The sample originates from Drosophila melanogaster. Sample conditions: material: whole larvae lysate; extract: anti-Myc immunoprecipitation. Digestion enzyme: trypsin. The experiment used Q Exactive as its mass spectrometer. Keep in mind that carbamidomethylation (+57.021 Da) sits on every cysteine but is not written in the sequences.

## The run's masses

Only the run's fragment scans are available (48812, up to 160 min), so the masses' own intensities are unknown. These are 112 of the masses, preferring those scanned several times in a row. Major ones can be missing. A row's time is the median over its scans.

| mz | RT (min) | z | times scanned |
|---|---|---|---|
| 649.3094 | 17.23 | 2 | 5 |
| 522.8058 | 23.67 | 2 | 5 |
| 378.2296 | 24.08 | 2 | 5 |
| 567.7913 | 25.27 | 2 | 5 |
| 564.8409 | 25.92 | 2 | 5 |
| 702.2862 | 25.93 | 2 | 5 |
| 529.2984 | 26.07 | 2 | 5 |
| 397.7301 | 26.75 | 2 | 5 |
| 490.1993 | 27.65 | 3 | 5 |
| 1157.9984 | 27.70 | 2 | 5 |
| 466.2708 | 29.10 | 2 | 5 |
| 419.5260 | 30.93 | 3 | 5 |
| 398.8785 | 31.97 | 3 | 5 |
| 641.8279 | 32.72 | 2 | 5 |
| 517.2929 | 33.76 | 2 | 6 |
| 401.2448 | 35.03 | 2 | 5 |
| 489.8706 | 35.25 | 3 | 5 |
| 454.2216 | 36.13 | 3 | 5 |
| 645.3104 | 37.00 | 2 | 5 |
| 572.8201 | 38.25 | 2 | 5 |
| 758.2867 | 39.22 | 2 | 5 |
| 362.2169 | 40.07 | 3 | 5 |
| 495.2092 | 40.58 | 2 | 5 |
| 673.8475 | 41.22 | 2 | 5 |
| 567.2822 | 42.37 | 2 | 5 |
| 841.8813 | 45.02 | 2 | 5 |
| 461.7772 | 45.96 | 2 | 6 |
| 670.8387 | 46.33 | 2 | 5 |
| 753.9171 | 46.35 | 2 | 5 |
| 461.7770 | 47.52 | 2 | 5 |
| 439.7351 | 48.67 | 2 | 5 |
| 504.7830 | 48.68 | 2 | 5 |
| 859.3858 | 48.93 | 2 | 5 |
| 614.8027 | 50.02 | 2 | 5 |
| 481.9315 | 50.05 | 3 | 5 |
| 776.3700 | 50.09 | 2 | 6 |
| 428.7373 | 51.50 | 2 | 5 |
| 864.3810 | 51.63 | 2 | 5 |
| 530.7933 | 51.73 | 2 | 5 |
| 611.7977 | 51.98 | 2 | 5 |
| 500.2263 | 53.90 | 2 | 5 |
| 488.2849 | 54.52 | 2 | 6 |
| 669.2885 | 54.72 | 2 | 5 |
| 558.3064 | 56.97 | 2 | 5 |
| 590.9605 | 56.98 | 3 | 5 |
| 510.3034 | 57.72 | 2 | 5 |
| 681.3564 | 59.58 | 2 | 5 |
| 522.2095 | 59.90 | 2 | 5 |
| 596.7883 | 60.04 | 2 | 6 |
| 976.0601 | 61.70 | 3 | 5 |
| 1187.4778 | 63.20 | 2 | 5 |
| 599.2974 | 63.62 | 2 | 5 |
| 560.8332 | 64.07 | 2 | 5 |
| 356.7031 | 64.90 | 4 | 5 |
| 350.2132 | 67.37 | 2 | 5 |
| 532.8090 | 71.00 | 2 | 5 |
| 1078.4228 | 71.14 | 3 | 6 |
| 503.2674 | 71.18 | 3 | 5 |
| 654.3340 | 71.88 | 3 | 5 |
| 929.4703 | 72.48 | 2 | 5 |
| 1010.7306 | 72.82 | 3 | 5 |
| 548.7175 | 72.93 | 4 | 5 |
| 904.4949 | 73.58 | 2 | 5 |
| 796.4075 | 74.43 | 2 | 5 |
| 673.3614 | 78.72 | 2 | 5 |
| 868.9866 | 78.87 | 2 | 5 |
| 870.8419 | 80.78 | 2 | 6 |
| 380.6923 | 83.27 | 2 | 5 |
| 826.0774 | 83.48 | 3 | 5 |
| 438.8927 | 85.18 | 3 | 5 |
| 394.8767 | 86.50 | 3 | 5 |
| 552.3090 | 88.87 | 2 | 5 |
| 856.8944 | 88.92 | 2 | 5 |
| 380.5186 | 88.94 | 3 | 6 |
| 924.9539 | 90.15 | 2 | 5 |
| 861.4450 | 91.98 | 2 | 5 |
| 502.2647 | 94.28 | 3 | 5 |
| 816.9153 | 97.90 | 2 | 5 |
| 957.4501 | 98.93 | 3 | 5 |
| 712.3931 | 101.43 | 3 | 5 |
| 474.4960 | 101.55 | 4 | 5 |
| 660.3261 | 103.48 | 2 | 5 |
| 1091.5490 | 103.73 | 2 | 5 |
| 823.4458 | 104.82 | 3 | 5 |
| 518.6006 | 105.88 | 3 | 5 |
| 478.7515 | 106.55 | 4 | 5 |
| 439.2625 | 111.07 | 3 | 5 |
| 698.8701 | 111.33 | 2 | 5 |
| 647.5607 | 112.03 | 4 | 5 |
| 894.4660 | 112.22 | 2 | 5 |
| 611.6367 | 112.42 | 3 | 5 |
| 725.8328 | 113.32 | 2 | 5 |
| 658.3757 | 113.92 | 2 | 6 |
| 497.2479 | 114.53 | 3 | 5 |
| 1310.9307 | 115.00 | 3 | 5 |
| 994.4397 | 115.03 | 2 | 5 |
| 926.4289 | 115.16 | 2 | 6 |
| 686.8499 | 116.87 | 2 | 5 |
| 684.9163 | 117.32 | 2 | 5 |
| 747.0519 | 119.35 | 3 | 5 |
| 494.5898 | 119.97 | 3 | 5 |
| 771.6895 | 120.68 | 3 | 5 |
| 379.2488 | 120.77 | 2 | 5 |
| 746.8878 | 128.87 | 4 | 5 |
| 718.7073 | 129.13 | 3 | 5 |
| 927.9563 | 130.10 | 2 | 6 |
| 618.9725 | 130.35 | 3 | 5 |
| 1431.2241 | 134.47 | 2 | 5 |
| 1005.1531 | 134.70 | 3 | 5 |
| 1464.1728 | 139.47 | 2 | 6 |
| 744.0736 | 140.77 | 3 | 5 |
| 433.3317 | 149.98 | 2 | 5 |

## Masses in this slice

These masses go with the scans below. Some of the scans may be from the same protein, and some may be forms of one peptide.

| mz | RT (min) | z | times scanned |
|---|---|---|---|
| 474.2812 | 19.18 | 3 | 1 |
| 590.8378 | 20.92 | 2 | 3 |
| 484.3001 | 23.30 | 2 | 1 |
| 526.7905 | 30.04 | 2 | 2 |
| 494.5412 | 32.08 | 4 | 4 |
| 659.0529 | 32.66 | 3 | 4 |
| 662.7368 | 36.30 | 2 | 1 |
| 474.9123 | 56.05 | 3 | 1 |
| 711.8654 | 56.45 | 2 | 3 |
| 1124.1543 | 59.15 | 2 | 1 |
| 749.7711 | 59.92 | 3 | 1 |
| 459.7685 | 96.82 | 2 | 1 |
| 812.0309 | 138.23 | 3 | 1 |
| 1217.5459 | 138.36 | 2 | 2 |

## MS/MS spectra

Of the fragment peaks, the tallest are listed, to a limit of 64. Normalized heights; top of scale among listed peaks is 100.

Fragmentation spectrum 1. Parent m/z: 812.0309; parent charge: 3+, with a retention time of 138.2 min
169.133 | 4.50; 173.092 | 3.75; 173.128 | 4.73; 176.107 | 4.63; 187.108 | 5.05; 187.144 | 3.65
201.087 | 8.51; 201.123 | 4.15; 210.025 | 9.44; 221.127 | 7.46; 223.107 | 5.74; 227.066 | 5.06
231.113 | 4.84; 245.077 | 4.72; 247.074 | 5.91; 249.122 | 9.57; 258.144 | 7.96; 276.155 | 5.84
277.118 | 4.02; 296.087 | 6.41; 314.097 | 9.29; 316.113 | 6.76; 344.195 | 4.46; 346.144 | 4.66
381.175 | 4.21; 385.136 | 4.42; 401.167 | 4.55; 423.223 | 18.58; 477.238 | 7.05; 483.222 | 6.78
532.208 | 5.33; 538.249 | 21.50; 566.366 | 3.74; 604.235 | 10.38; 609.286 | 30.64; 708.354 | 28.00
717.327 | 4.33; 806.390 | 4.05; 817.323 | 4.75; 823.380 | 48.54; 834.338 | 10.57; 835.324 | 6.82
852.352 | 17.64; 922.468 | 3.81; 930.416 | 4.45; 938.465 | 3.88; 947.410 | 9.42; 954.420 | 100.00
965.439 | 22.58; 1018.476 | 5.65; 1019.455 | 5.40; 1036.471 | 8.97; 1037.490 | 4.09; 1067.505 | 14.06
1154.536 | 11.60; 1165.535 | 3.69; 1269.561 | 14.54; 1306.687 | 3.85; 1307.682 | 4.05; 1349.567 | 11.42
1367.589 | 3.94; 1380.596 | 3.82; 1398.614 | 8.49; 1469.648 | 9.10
Labelled peaks: 276.155 [y2], 423.223 [y3], 538.249 [y4], 609.286 [y5], 708.354 [y6], 823.380 [y7], 954.420 [y8], 1067.505 [y9], 1154.536 [y10], 1269.561 [y11], 1398.614 [y12], 1469.648 [y13], 249.122 [b2], 477.238 [b4], 852.352 [b7], 965.439 [b8], 1036.471 [b9], 1367.589 [b12], 258.144 [y2-H2O], 1380.596 [y12-H2O], 231.113 [b2-H2O], 344.195 [b3-H2O], 834.338 [b7-H2O], 835.324 [b7-NH3], 1018.476 [b9-H2O], 1019.455 [b9-NH3], 1349.567 [b12-H2O], 221.127 [a2], 173.092 [internal-AE-CO], 173.128 [internal-SI-CO], 201.087 [internal-AE], 201.123 [internal-SI], 227.066 [internal-ED-H2O], 245.077 [internal-ED], 247.074 [internal-MD], 277.118 [internal-FE], 316.113 [internal-AED], 346.144 [internal-MDV], 401.167 [internal-DVAD]
Candidates, best first:
#1 FTIDCTNIAEDSIMDVADFEK | confident
Protein: Large ribosomal subunit protein eL22 (RpL22, P50887)

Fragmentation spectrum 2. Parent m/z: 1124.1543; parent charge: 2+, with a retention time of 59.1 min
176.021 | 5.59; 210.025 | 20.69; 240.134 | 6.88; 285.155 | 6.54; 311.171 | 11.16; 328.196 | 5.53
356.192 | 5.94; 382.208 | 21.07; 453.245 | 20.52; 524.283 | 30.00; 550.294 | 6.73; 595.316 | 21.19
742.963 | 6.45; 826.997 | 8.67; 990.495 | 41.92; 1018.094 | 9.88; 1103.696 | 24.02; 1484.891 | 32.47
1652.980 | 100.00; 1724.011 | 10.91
Labelled peaks: 1103.696 [y11], 1484.891 [y16], 742.963 [y16 2+], 1652.980 [y18], 826.997 [y18 2+], 1724.011 [y19], 311.171 [b4], 382.208 [b5], 453.245 [b6], 524.283 [b7], 595.316 [b8], 240.134 [internal-AAP], 285.155 [internal-AAAA]
Candidates, best first:
#1 AAAPAAAAPAPAAAAPAVAKPAPKPK | probable
Protein: Large ribosomal subunit protein eL22 (RpL22, P50887)

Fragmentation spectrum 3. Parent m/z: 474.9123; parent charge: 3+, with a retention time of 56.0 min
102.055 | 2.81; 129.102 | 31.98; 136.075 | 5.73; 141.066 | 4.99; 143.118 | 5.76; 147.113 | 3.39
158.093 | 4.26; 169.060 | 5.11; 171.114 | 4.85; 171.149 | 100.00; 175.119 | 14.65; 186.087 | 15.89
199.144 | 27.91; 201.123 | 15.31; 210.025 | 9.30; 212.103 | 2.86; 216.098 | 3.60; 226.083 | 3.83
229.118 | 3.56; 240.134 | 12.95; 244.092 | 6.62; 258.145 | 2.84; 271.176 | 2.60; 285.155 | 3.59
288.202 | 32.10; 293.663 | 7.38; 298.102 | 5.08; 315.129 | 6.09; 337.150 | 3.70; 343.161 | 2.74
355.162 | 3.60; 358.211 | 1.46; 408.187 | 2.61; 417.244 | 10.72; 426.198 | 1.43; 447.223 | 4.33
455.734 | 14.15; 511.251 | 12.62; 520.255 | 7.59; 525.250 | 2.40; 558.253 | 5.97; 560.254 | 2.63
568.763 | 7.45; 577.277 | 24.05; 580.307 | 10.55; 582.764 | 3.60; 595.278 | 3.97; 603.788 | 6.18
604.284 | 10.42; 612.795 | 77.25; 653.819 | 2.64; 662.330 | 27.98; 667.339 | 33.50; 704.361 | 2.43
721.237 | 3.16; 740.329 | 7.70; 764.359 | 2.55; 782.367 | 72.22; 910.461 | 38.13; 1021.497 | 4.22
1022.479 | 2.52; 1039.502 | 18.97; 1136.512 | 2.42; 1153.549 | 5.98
Labelled peaks: 175.119 [y1], 288.202 [y2], 417.244 [y3], 580.307 [y4], 667.339 [y5], 782.367 [y6], 910.461 [y7], 455.734 [y7 2+], 1039.502 [y8], 520.255 [y8 2+], 1153.549 [y9], 577.277 [y9 2+], 612.795 [y10 2+], 662.330 [y11 2+], 199.144 [b2], 158.093 [y1-NH3], 271.176 [y2-NH3], 764.359 [y6-H2O], 447.223 [y7-NH3 2+], 1021.497 [y8-H2O], 1022.479 [y8-NH3], 511.251 [y8-H2O 2+], 1136.512 [y9-NH3], 568.763 [y9-NH3 2+], 603.788 [y10-H2O 2+], 604.284 [y10-NH3 2+], 653.819 [y11-NH3 2+], 171.149 [a2], 143.118 [internal-VA-CO], 171.114 [internal-VA], 186.087 [internal-AN], 216.098 [internal-NE-CO], 226.083 [internal-NE-H2O], 240.134 [internal-EK-H2O], 244.092 [internal-NE], 258.145 [internal-EK], 285.155 [internal-VAN], 315.129 [internal-ANE], 102.055 [immonium E], 136.075 [immonium Y]
Candidates, best first:
#1 VVANEKDSYELR | confident
Protein: Large ribosomal subunit protein eL22 (RpL22, P50887)

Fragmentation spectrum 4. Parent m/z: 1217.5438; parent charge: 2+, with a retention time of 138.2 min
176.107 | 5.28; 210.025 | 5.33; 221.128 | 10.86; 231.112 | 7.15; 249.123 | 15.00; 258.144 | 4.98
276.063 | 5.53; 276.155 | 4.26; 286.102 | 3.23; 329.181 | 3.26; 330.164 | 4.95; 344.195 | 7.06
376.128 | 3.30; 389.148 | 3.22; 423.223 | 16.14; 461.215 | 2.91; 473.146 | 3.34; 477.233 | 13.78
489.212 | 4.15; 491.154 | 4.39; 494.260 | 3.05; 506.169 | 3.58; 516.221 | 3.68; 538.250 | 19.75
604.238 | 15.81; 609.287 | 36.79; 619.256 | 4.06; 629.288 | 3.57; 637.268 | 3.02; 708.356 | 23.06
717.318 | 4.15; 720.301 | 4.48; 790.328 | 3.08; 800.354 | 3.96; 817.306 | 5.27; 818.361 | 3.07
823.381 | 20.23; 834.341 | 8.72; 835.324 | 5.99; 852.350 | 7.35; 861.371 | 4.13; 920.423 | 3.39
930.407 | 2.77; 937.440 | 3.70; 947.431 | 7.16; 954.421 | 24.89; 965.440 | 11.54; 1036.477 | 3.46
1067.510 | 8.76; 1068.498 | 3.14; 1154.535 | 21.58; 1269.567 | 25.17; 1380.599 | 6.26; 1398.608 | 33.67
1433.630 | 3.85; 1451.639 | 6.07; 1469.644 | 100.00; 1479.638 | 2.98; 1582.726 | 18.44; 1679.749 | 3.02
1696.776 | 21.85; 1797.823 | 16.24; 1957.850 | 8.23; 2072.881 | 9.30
Same neutral mass as scan 1, at another charge and at about the same time. Shared peaks include that scan's y6, y7, y8, y9, y10, y11, y12 and y13.
Labelled peaks: 276.155 [y2], 423.223 [y3], 538.250 [y4], 609.287 [y5], 708.356 [y6], 823.381 [y7], 954.421 [y8], 1067.510 [y9], 1154.535 [y10], 1269.567 [y11], 1398.608 [y12], 1469.644 [y13], 1582.726 [y14], 1696.776 [y15], 1797.823 [y16], 1957.850 [y17], 2072.881 [y18], 249.123 [b2], 477.233 [b4], 637.268 [b5], 852.350 [b7], 965.440 [b8], 1036.477 [b9], 258.144 [y2-H2O], 1380.599 [y12-H2O], 1451.639 [y13-H2O], 1679.749 [y15-NH3], 231.112 [b2-H2O], 344.195 [b3-H2O], 619.256 [b5-H2O], 720.301 [b6-H2O], 834.341 [b7-H2O], 835.324 [b7-NH3], 947.431 [b8-H2O], 221.128 [a2], 937.440 [a8], 276.063 [internal-DC], 329.181 [internal-TNI], 330.164 [internal-TID], 376.128 [internal-CTN], 389.148 [internal-IDC], 489.212 [internal-CTNI], 491.154 [internal-DCTN]
Candidates, best first:
#1 FTIDCTNIAEDSIMDVADFEK | confident
Protein: Large ribosomal subunit protein eL22 (RpL22, P50887)

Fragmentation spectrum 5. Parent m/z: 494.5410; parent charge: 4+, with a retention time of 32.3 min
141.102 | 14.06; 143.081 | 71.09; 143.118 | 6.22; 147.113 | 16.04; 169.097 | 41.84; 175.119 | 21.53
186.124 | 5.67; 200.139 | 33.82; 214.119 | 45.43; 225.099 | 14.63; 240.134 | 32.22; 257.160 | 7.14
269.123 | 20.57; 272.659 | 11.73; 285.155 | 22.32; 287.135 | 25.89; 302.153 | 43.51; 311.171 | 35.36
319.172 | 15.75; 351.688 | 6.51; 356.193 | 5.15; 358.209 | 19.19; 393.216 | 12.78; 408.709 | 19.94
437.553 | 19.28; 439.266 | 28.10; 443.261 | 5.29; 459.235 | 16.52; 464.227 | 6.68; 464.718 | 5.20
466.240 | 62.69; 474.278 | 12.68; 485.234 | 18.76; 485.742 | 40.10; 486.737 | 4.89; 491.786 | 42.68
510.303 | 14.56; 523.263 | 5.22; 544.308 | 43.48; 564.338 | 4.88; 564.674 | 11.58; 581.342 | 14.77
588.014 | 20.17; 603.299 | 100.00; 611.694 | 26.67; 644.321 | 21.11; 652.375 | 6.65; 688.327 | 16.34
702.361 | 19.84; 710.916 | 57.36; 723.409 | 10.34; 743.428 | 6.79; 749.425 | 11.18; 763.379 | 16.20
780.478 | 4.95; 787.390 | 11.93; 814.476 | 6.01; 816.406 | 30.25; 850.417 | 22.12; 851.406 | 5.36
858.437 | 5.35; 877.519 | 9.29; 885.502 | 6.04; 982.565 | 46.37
Labelled peaks: 147.113 [y1], 544.308 [y6], 272.659 [y6 2+], 814.476 [y9], 443.261 [y10 2+], 982.565 [y11], 491.786 [y11 2+], 710.916 [y16 2+], 474.278 [y16 3+], 564.338 [y19 3+], 588.014 [y20 3+], 611.694 [y21 3+], 143.081 [b2], 214.119 [b3], 285.155 [b4], 356.193 [b5], 652.375 [b8], 723.409 [b9], 581.342 [b14 2+], 510.303 [b18 3+], 358.209 [y4-H2O], 186.124 [a3], 257.160 [a4], 240.134 [internal-PAA], 311.171 [internal-PAAA], 439.266 [internal-PAAAK]
Candidates, best first:
#1 AAAAAAKPAAAKPAAAKPAAASK | confident
Protein: Large ribosomal subunit protein eL22 (RpL22, P50887)

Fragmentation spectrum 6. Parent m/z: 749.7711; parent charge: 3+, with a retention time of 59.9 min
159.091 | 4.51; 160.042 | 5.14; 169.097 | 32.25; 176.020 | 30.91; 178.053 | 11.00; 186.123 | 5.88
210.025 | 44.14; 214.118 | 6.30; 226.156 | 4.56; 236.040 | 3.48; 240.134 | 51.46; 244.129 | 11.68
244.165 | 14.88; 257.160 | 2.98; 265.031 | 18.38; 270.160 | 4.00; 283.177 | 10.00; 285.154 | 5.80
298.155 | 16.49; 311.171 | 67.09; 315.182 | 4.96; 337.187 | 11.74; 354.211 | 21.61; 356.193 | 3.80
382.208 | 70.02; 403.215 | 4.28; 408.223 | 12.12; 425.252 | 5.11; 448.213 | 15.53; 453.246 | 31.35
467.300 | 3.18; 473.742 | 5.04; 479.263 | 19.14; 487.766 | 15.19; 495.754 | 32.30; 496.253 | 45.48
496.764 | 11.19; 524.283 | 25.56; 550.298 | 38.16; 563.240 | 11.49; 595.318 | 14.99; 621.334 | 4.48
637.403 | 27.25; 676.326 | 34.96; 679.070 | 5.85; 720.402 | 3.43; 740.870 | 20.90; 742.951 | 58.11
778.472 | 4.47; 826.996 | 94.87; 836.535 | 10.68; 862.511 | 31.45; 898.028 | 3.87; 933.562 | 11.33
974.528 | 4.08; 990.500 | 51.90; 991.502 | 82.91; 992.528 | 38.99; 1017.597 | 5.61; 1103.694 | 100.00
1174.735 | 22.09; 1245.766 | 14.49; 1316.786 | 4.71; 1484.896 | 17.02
Same neutral mass as scan 2, at another charge. Shared peaks include scan 2's b5, b6, b7, b8, y11, y16, y16 2+ and y18 2+.
Labelled peaks: 244.165 [y2], 637.403 [y6], 836.535 [y8], 1103.694 [y11], 1174.735 [y12], 1245.766 [y13], 1484.896 [y16], 742.951 [y16 2+], 778.472 [y17 2+], 826.996 [y18 2+], 862.511 [y19 2+], 898.028 [y20 2+], 1017.597 [y23 2+], 214.118 [b3], 311.171 [b4], 382.208 [b5], 453.246 [b6], 524.283 [b7], 595.318 [b8], 226.156 [y2-H2O], 186.123 [a3], 283.177 [a4], 354.211 [a5], 425.252 [a6], 169.097 [internal-AP], 240.134 [internal-AAP], 285.154 [internal-AAAA], 337.187 [internal-APAP], 408.223 [internal-PAPAA], 467.300 [internal-PAVAK], 479.263 [internal-PAAAAP]
Candidates, best first:
#1 AAAPAAAAPAPAAAAPAVAKPAPKPK | confident
Protein: Large ribosomal subunit protein eL22 (RpL22, P50887)

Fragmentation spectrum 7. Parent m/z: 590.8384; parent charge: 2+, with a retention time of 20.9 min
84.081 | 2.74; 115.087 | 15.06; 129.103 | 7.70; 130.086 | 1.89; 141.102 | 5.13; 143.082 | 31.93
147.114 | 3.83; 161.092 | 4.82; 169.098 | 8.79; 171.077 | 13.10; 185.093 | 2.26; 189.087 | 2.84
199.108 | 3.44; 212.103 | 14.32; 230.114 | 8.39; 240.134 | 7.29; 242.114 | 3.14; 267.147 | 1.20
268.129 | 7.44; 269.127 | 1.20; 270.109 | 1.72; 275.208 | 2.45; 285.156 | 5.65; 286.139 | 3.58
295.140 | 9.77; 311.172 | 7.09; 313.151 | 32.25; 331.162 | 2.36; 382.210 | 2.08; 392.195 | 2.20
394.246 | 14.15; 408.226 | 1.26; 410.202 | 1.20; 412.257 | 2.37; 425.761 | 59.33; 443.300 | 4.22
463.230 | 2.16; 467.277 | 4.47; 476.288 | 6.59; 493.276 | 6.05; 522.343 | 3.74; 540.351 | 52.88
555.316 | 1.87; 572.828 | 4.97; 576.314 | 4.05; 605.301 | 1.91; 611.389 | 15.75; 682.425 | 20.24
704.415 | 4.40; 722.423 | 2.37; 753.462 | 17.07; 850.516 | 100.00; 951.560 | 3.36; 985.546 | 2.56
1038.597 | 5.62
Labelled peaks: 147.114 [y1], 275.208 [y2], 443.300 [y4], 540.351 [y5], 611.389 [y6], 682.425 [y7], 753.462 [y8], 850.516 [y9], 425.761 [y9 2+], 951.560 [y10], 476.288 [y10 2+], 1038.597 [y11], 555.316 [y12 2+], 143.082 [b2], 230.114 [b3], 331.162 [b4], 129.103 [y1-H2O], 130.086 [y1-NH3], 467.277 [y10-H2O 2+], 212.103 [b3-H2O], 313.151 [b4-H2O], 410.202 [b5-H2O], 115.087 [a2], 141.102 [internal-PA-CO], 161.092 [internal-ST-CO], 169.098 [internal-PA], 171.077 [internal-ST-H2O], 189.087 [internal-ST], 199.108 [internal-TP], 240.134 [internal-PAA], 268.129 [internal-STP-H2O], 286.139 [internal-STP], 311.172 [internal-PAAA], 394.246 [internal-PPAK], 408.226 [internal-PAAAP], 84.081 [immonium K-NH3]
Candidates, best first:
#1 AASTPAAAPPAKK | confident
Protein: Large ribosomal subunit protein eL22 (RpL22, P50887)

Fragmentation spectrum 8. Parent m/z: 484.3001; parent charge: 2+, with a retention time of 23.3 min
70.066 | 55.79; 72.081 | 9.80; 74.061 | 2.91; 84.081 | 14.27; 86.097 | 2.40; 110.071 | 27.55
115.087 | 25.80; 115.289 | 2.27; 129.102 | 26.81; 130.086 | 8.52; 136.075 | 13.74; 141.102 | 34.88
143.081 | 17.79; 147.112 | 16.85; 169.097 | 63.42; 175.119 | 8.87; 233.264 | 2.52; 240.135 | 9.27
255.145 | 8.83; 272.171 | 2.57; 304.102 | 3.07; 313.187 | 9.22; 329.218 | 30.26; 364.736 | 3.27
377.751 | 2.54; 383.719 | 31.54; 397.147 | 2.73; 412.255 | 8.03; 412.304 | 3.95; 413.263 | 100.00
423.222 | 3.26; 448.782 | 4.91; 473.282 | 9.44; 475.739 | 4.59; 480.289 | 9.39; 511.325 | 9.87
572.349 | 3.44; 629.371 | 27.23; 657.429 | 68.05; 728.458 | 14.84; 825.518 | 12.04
Labelled peaks: 147.112 [y1], 657.429 [y6], 329.218 [y6 2+], 728.458 [y7], 364.736 [y7 2+], 825.518 [y8], 413.263 [y8 2+], 448.782 [y9 2+], 143.081 [b2], 240.135 [b3], 129.102 [y1-H2O], 130.086 [y1-NH3], 115.087 [a2], 141.102 [internal-AP-CO], 169.097 [internal-AP], 313.187 [internal-PSK], 412.255 [internal-PSKV], 511.325 [internal-PSKVV], 70.066 [immonium P], 72.081 [immonium V], 84.081 [immonium K-NH3]
Candidates, best first:
#1 AAPAPSKVVK | probable
Protein: Large ribosomal subunit protein eL22 (RpL22, P50887)
Probably mixed in: DSHGVAQVR, 2+, precursor 484.75. Ions: 175.119 [y1], 397.147 [b4], 473.282 [y4], 572.349 [y5], 629.371 [y6]

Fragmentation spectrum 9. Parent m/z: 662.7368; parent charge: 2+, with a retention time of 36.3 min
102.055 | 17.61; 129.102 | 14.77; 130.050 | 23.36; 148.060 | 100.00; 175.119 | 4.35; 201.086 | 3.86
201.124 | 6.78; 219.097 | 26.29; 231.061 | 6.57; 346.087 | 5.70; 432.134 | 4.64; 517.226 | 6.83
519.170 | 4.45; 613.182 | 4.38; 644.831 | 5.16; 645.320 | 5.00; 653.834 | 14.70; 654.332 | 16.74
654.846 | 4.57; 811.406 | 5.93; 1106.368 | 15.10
Labelled peaks: 148.060 [y1], 219.097 [y2], 201.124 [b2], 517.226 [b5], 1106.368 [b10], 130.050 [y1-H2O], 201.086 [y2-H2O], 231.061 [internal-DD], 346.087 [internal-DDD], 432.134 [internal-SNDD], 102.055 [immonium E]
Candidates, best first:
#1 ISSNDDEDDDAE | probable
Protein: Large ribosomal subunit protein eL22 (RpL22, P50887)

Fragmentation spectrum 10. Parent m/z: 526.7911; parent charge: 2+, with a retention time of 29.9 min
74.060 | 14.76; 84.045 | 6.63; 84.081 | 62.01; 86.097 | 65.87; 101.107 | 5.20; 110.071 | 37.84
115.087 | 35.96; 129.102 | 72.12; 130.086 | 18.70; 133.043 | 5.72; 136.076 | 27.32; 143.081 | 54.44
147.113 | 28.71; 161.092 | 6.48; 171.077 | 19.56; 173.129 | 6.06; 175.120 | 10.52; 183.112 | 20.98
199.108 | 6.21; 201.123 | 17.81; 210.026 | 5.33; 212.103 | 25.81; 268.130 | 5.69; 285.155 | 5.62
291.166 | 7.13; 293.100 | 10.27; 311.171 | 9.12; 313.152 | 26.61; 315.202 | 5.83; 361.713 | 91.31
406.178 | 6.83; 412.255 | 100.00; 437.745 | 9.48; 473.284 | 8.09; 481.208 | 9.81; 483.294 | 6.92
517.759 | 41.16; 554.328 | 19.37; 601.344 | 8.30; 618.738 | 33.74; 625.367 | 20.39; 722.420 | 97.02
Relative to scan 7, the neutral mass is about 128.09 Da lighter. The peaks in common include scan 7's b2 and y1. Moved by the same mass: that scan's y4 to 315.202 (y3 here), y5 to 412.255 (y4 here), y6 to 483.294 (y5 here), y7 to 554.328 (y6 here), y8 to 625.367 (y7 here).
Labelled peaks: 147.113 [y1], 315.202 [y3], 412.255 [y4], 483.294 [y5], 554.328 [y6], 625.367 [y7], 722.420 [y8], 361.713 [y8 2+], 143.081 [b2], 129.102 [y1-H2O], 130.086 [y1-NH3], 201.123 [y2-NH3], 212.103 [b3-H2O], 313.152 [b4-H2O], 115.087 [a2], 199.108 [internal-TP], 311.171 [internal-PAAA], 74.060 [immonium T], 84.081 [immonium K-NH3], 101.107 [immonium K]
Candidates, best first:
#1 AASTPAAAPPAK | confident
Protein: Large ribosomal subunit protein eL22 (RpL22, P50887)

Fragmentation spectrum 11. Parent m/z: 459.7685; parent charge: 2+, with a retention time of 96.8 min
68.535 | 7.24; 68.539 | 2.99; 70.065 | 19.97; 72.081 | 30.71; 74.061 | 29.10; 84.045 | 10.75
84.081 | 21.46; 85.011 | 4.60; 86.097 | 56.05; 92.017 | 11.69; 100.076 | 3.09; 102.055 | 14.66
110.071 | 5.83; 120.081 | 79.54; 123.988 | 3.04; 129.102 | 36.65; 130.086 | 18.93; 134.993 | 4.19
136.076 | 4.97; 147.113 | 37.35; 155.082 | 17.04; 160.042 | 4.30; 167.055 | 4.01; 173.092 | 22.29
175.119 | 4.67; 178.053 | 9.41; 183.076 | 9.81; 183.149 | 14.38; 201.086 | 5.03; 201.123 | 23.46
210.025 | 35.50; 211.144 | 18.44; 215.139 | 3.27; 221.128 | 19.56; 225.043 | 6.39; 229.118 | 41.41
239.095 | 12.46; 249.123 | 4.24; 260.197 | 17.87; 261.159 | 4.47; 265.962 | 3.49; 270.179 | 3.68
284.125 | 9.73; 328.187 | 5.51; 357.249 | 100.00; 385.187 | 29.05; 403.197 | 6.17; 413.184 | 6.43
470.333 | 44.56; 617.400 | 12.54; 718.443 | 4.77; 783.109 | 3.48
Labelled peaks: 147.113 [y1], 260.197 [y2], 357.249 [y3], 470.333 [y4], 617.400 [y5], 718.443 [y6], 201.086 [b2], 129.102 [y1-H2O], 130.086 [y1-NH3], 183.076 [b2-H2O], 284.125 [b3-H2O], 102.055 [a1], 173.092 [a2], 183.149 [internal-LP-CO], 211.144 [internal-LP], 221.128 [internal-TF-CO], 249.123 [internal-TF], 261.159 [internal-FL], 70.065 [immonium P], 74.061 [immonium T], 84.045 [immonium E-H2O], 84.081 [immonium K-NH3], 86.097 [immonium L/I], 120.081 [immonium F]
Candidates, best first:
#1 EATFLPLK | confident
Protein: GH17623p (CG3364, Q7K332)

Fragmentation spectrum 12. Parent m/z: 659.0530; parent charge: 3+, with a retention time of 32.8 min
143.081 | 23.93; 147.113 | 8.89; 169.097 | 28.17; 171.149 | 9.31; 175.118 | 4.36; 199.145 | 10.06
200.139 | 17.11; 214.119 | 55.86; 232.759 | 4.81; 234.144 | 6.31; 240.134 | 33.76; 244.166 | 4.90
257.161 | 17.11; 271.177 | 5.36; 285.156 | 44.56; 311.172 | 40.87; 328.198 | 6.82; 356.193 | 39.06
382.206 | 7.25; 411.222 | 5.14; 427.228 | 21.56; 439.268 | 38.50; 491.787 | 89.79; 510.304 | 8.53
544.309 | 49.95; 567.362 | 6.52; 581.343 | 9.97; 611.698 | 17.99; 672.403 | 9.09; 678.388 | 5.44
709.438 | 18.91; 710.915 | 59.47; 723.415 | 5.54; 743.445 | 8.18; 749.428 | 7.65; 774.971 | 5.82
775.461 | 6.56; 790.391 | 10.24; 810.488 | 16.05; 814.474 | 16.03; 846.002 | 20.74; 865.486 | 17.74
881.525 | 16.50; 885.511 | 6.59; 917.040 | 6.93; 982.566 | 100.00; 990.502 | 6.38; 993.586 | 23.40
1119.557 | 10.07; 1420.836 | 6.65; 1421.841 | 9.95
Same neutral mass as scan 5, in a different charge state. Shared peaks include that scan's b14 2+, y1, y6, y9, y11, y11 2+, y16 2+ and y21 3+.
Labelled peaks: 147.113 [y1], 234.144 [y2], 544.309 [y6], 672.403 [y7], 743.445 [y8], 814.474 [y9], 885.511 [y10], 982.566 [y11], 491.787 [y11 2+], 1420.836 [y16], 710.915 [y16 2+], 774.971 [y17 2+], 810.488 [y18 2+], 846.002 [y19 2+], 881.525 [y20 2+], 917.040 [y21 2+], 611.698 [y21 3+], 143.081 [b2], 214.119 [b3], 285.156 [b4], 356.193 [b5], 427.228 [b6], 723.415 [b9], 865.486 [b11], 993.586 [b12], 581.343 [b14 2+], 328.198 [y7-NH3 2+], 257.161 [a4], 169.097 [internal-PA], 200.139 [internal-AK], 240.134 [internal-PAA], 271.177 [internal-AAK], 311.172 [internal-PAAA], 439.268 [internal-PAAAK], 1421.841 [y16 iso1]
Candidates, best first:
#1 AAAAAAKPAAAKPAAAKPAAASK | confident
Protein: Large ribosomal subunit protein eL22 (RpL22, P50887)

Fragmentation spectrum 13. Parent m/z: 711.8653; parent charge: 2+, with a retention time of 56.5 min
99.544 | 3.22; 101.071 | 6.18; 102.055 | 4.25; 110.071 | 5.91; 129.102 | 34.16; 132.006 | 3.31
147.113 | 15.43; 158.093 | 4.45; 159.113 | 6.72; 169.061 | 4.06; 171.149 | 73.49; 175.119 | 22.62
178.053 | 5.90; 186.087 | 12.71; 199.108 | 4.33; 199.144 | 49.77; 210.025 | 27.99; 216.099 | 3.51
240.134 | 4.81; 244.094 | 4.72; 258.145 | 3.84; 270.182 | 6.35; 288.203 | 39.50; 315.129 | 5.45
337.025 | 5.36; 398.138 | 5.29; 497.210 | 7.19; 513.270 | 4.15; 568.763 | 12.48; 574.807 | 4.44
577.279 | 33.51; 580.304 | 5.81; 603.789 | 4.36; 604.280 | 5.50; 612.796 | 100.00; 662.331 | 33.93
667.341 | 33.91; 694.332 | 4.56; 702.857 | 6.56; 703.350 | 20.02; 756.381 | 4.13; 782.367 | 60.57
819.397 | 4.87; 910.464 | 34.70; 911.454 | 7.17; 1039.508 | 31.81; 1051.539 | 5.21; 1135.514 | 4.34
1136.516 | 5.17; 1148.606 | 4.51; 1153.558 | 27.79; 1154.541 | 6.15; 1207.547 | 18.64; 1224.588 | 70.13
The same neutral mass as scan 3, in a different charge state and at about the same time. The peaks in common include that scan's y5, y6, y7, y8, y9, y9 2+, y10 2+ and y11 2+.
Labelled peaks: 175.119 [y1], 288.203 [y2], 580.304 [y4], 667.341 [y5], 782.367 [y6], 910.464 [y7], 1039.508 [y8], 1153.558 [y9], 577.279 [y9 2+], 1224.588 [y10], 612.796 [y10 2+], 662.331 [y11 2+], 199.144 [b2], 270.182 [b3], 513.270 [b5], 756.381 [b7], 1135.514 [b10], 158.093 [y1-NH3], 1136.516 [y9-NH3], 568.763 [y9-NH3 2+], 1207.547 [y10-NH3], 603.789 [y10-H2O 2+], 604.280 [y10-NH3 2+], 171.149 [a2], 702.857 [prec-H2O 2+], 703.350 [prec-NH3 2+], 186.087 [internal-AN], 216.099 [internal-NE-CO], 240.134 [internal-EK-H2O], 244.094 [internal-NE], 258.145 [internal-EK], 315.129 [internal-ANE], 102.055 [immonium E]
Candidates, best first:
#1 VVANEKDSYELR | confident
Protein: Large ribosomal subunit protein eL22 (RpL22, P50887)

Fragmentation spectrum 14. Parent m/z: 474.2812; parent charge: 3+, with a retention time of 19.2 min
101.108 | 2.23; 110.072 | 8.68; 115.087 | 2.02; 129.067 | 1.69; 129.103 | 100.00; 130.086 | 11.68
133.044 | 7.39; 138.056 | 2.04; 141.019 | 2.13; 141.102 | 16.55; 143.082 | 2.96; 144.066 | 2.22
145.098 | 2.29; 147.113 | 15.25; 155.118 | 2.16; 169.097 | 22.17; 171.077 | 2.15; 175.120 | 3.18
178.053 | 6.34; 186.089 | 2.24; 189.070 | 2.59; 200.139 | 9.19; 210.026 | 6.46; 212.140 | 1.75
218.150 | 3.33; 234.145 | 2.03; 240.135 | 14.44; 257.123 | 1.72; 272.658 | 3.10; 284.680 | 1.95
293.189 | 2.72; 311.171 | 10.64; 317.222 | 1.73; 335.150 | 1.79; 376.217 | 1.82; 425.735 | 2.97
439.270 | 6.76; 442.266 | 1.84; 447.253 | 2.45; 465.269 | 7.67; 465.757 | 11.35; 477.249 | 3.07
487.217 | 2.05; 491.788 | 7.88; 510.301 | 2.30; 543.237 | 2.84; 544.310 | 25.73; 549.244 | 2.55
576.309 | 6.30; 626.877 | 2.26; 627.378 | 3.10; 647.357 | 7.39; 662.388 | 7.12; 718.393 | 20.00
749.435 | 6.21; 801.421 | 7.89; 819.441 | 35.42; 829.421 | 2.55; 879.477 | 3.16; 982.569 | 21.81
Relative to scan 5, this peptide measures about 554.31 Da lighter. The peaks in common include scan 5's y1, y6, y6 2+, y11 and y11 2+. Shifted by that mass: that scan's b9 to 169.097 (b2 here).
Labelled peaks: 147.113 [y1], 234.145 [y2], 376.217 [y4], 447.253 [y5], 544.310 [y6], 272.658 [y6 2+], 982.569 [y11], 491.788 [y11 2+], 626.877 [y14 2+], 662.388 [y15 2+], 169.097 [b2], 240.135 [b3], 311.171 [b4], 439.270 [b5], 749.435 [b9], 129.103 [y1-H2O], 130.086 [y1-NH3], 141.102 [a2], 212.140 [a3], 101.108 [immonium K], 627.378 [y14 2+ iso1]
Candidates, best first:
#1 PAAAKPAAAKPAAASK | confident
Protein: Large ribosomal subunit protein eL22 (RpL22, P50887)

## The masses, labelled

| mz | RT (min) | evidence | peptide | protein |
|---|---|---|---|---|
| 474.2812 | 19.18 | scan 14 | PAAAKPAAAKPAAASK | RpL22 |
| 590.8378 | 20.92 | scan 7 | AASTPAAAPPAKK | RpL22 |
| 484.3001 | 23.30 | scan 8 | AAPAPSKVVK | RpL22 |
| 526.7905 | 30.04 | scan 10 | AASTPAAAPPAK | RpL22 |
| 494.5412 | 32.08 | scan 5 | AAAAAAKPAAAKPAAAKPAAASK | RpL22 |
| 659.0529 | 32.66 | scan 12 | AAAAAAKPAAAKPAAAKPAAASK | RpL22 |
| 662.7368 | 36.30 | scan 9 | ISSNDDEDDDAE | RpL22 |
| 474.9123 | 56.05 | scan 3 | VVANEKDSYELR | RpL22 |
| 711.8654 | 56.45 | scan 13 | VVANEKDSYELR | RpL22 |
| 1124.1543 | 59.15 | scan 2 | AAAPAAAAPAPAAAAPAVAKPAPKPK | RpL22 |
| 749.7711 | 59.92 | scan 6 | AAAPAAAAPAPAAAAPAVAKPAPKPK | RpL22 |
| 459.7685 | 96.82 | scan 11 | EATFLPLK | GH17623p (Q7K332) |
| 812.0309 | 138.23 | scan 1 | FTIDCTNIAEDSIMDVADFEK | RpL22 |
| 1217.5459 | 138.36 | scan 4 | FTIDCTNIAEDSIMDVADFEK | RpL22 |

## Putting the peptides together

- Scans 1, 2, 3, 4, 5, 6, 7, 8, 9, 10, 12, 13 and 14: 9 peptides of Large ribosomal subunit protein eL22 (RpL22, P50887). These scans cover residues 65-87, 120-132, 138-163, 166-175, 193-213, 273-284 and 288-299 of its 299 residues.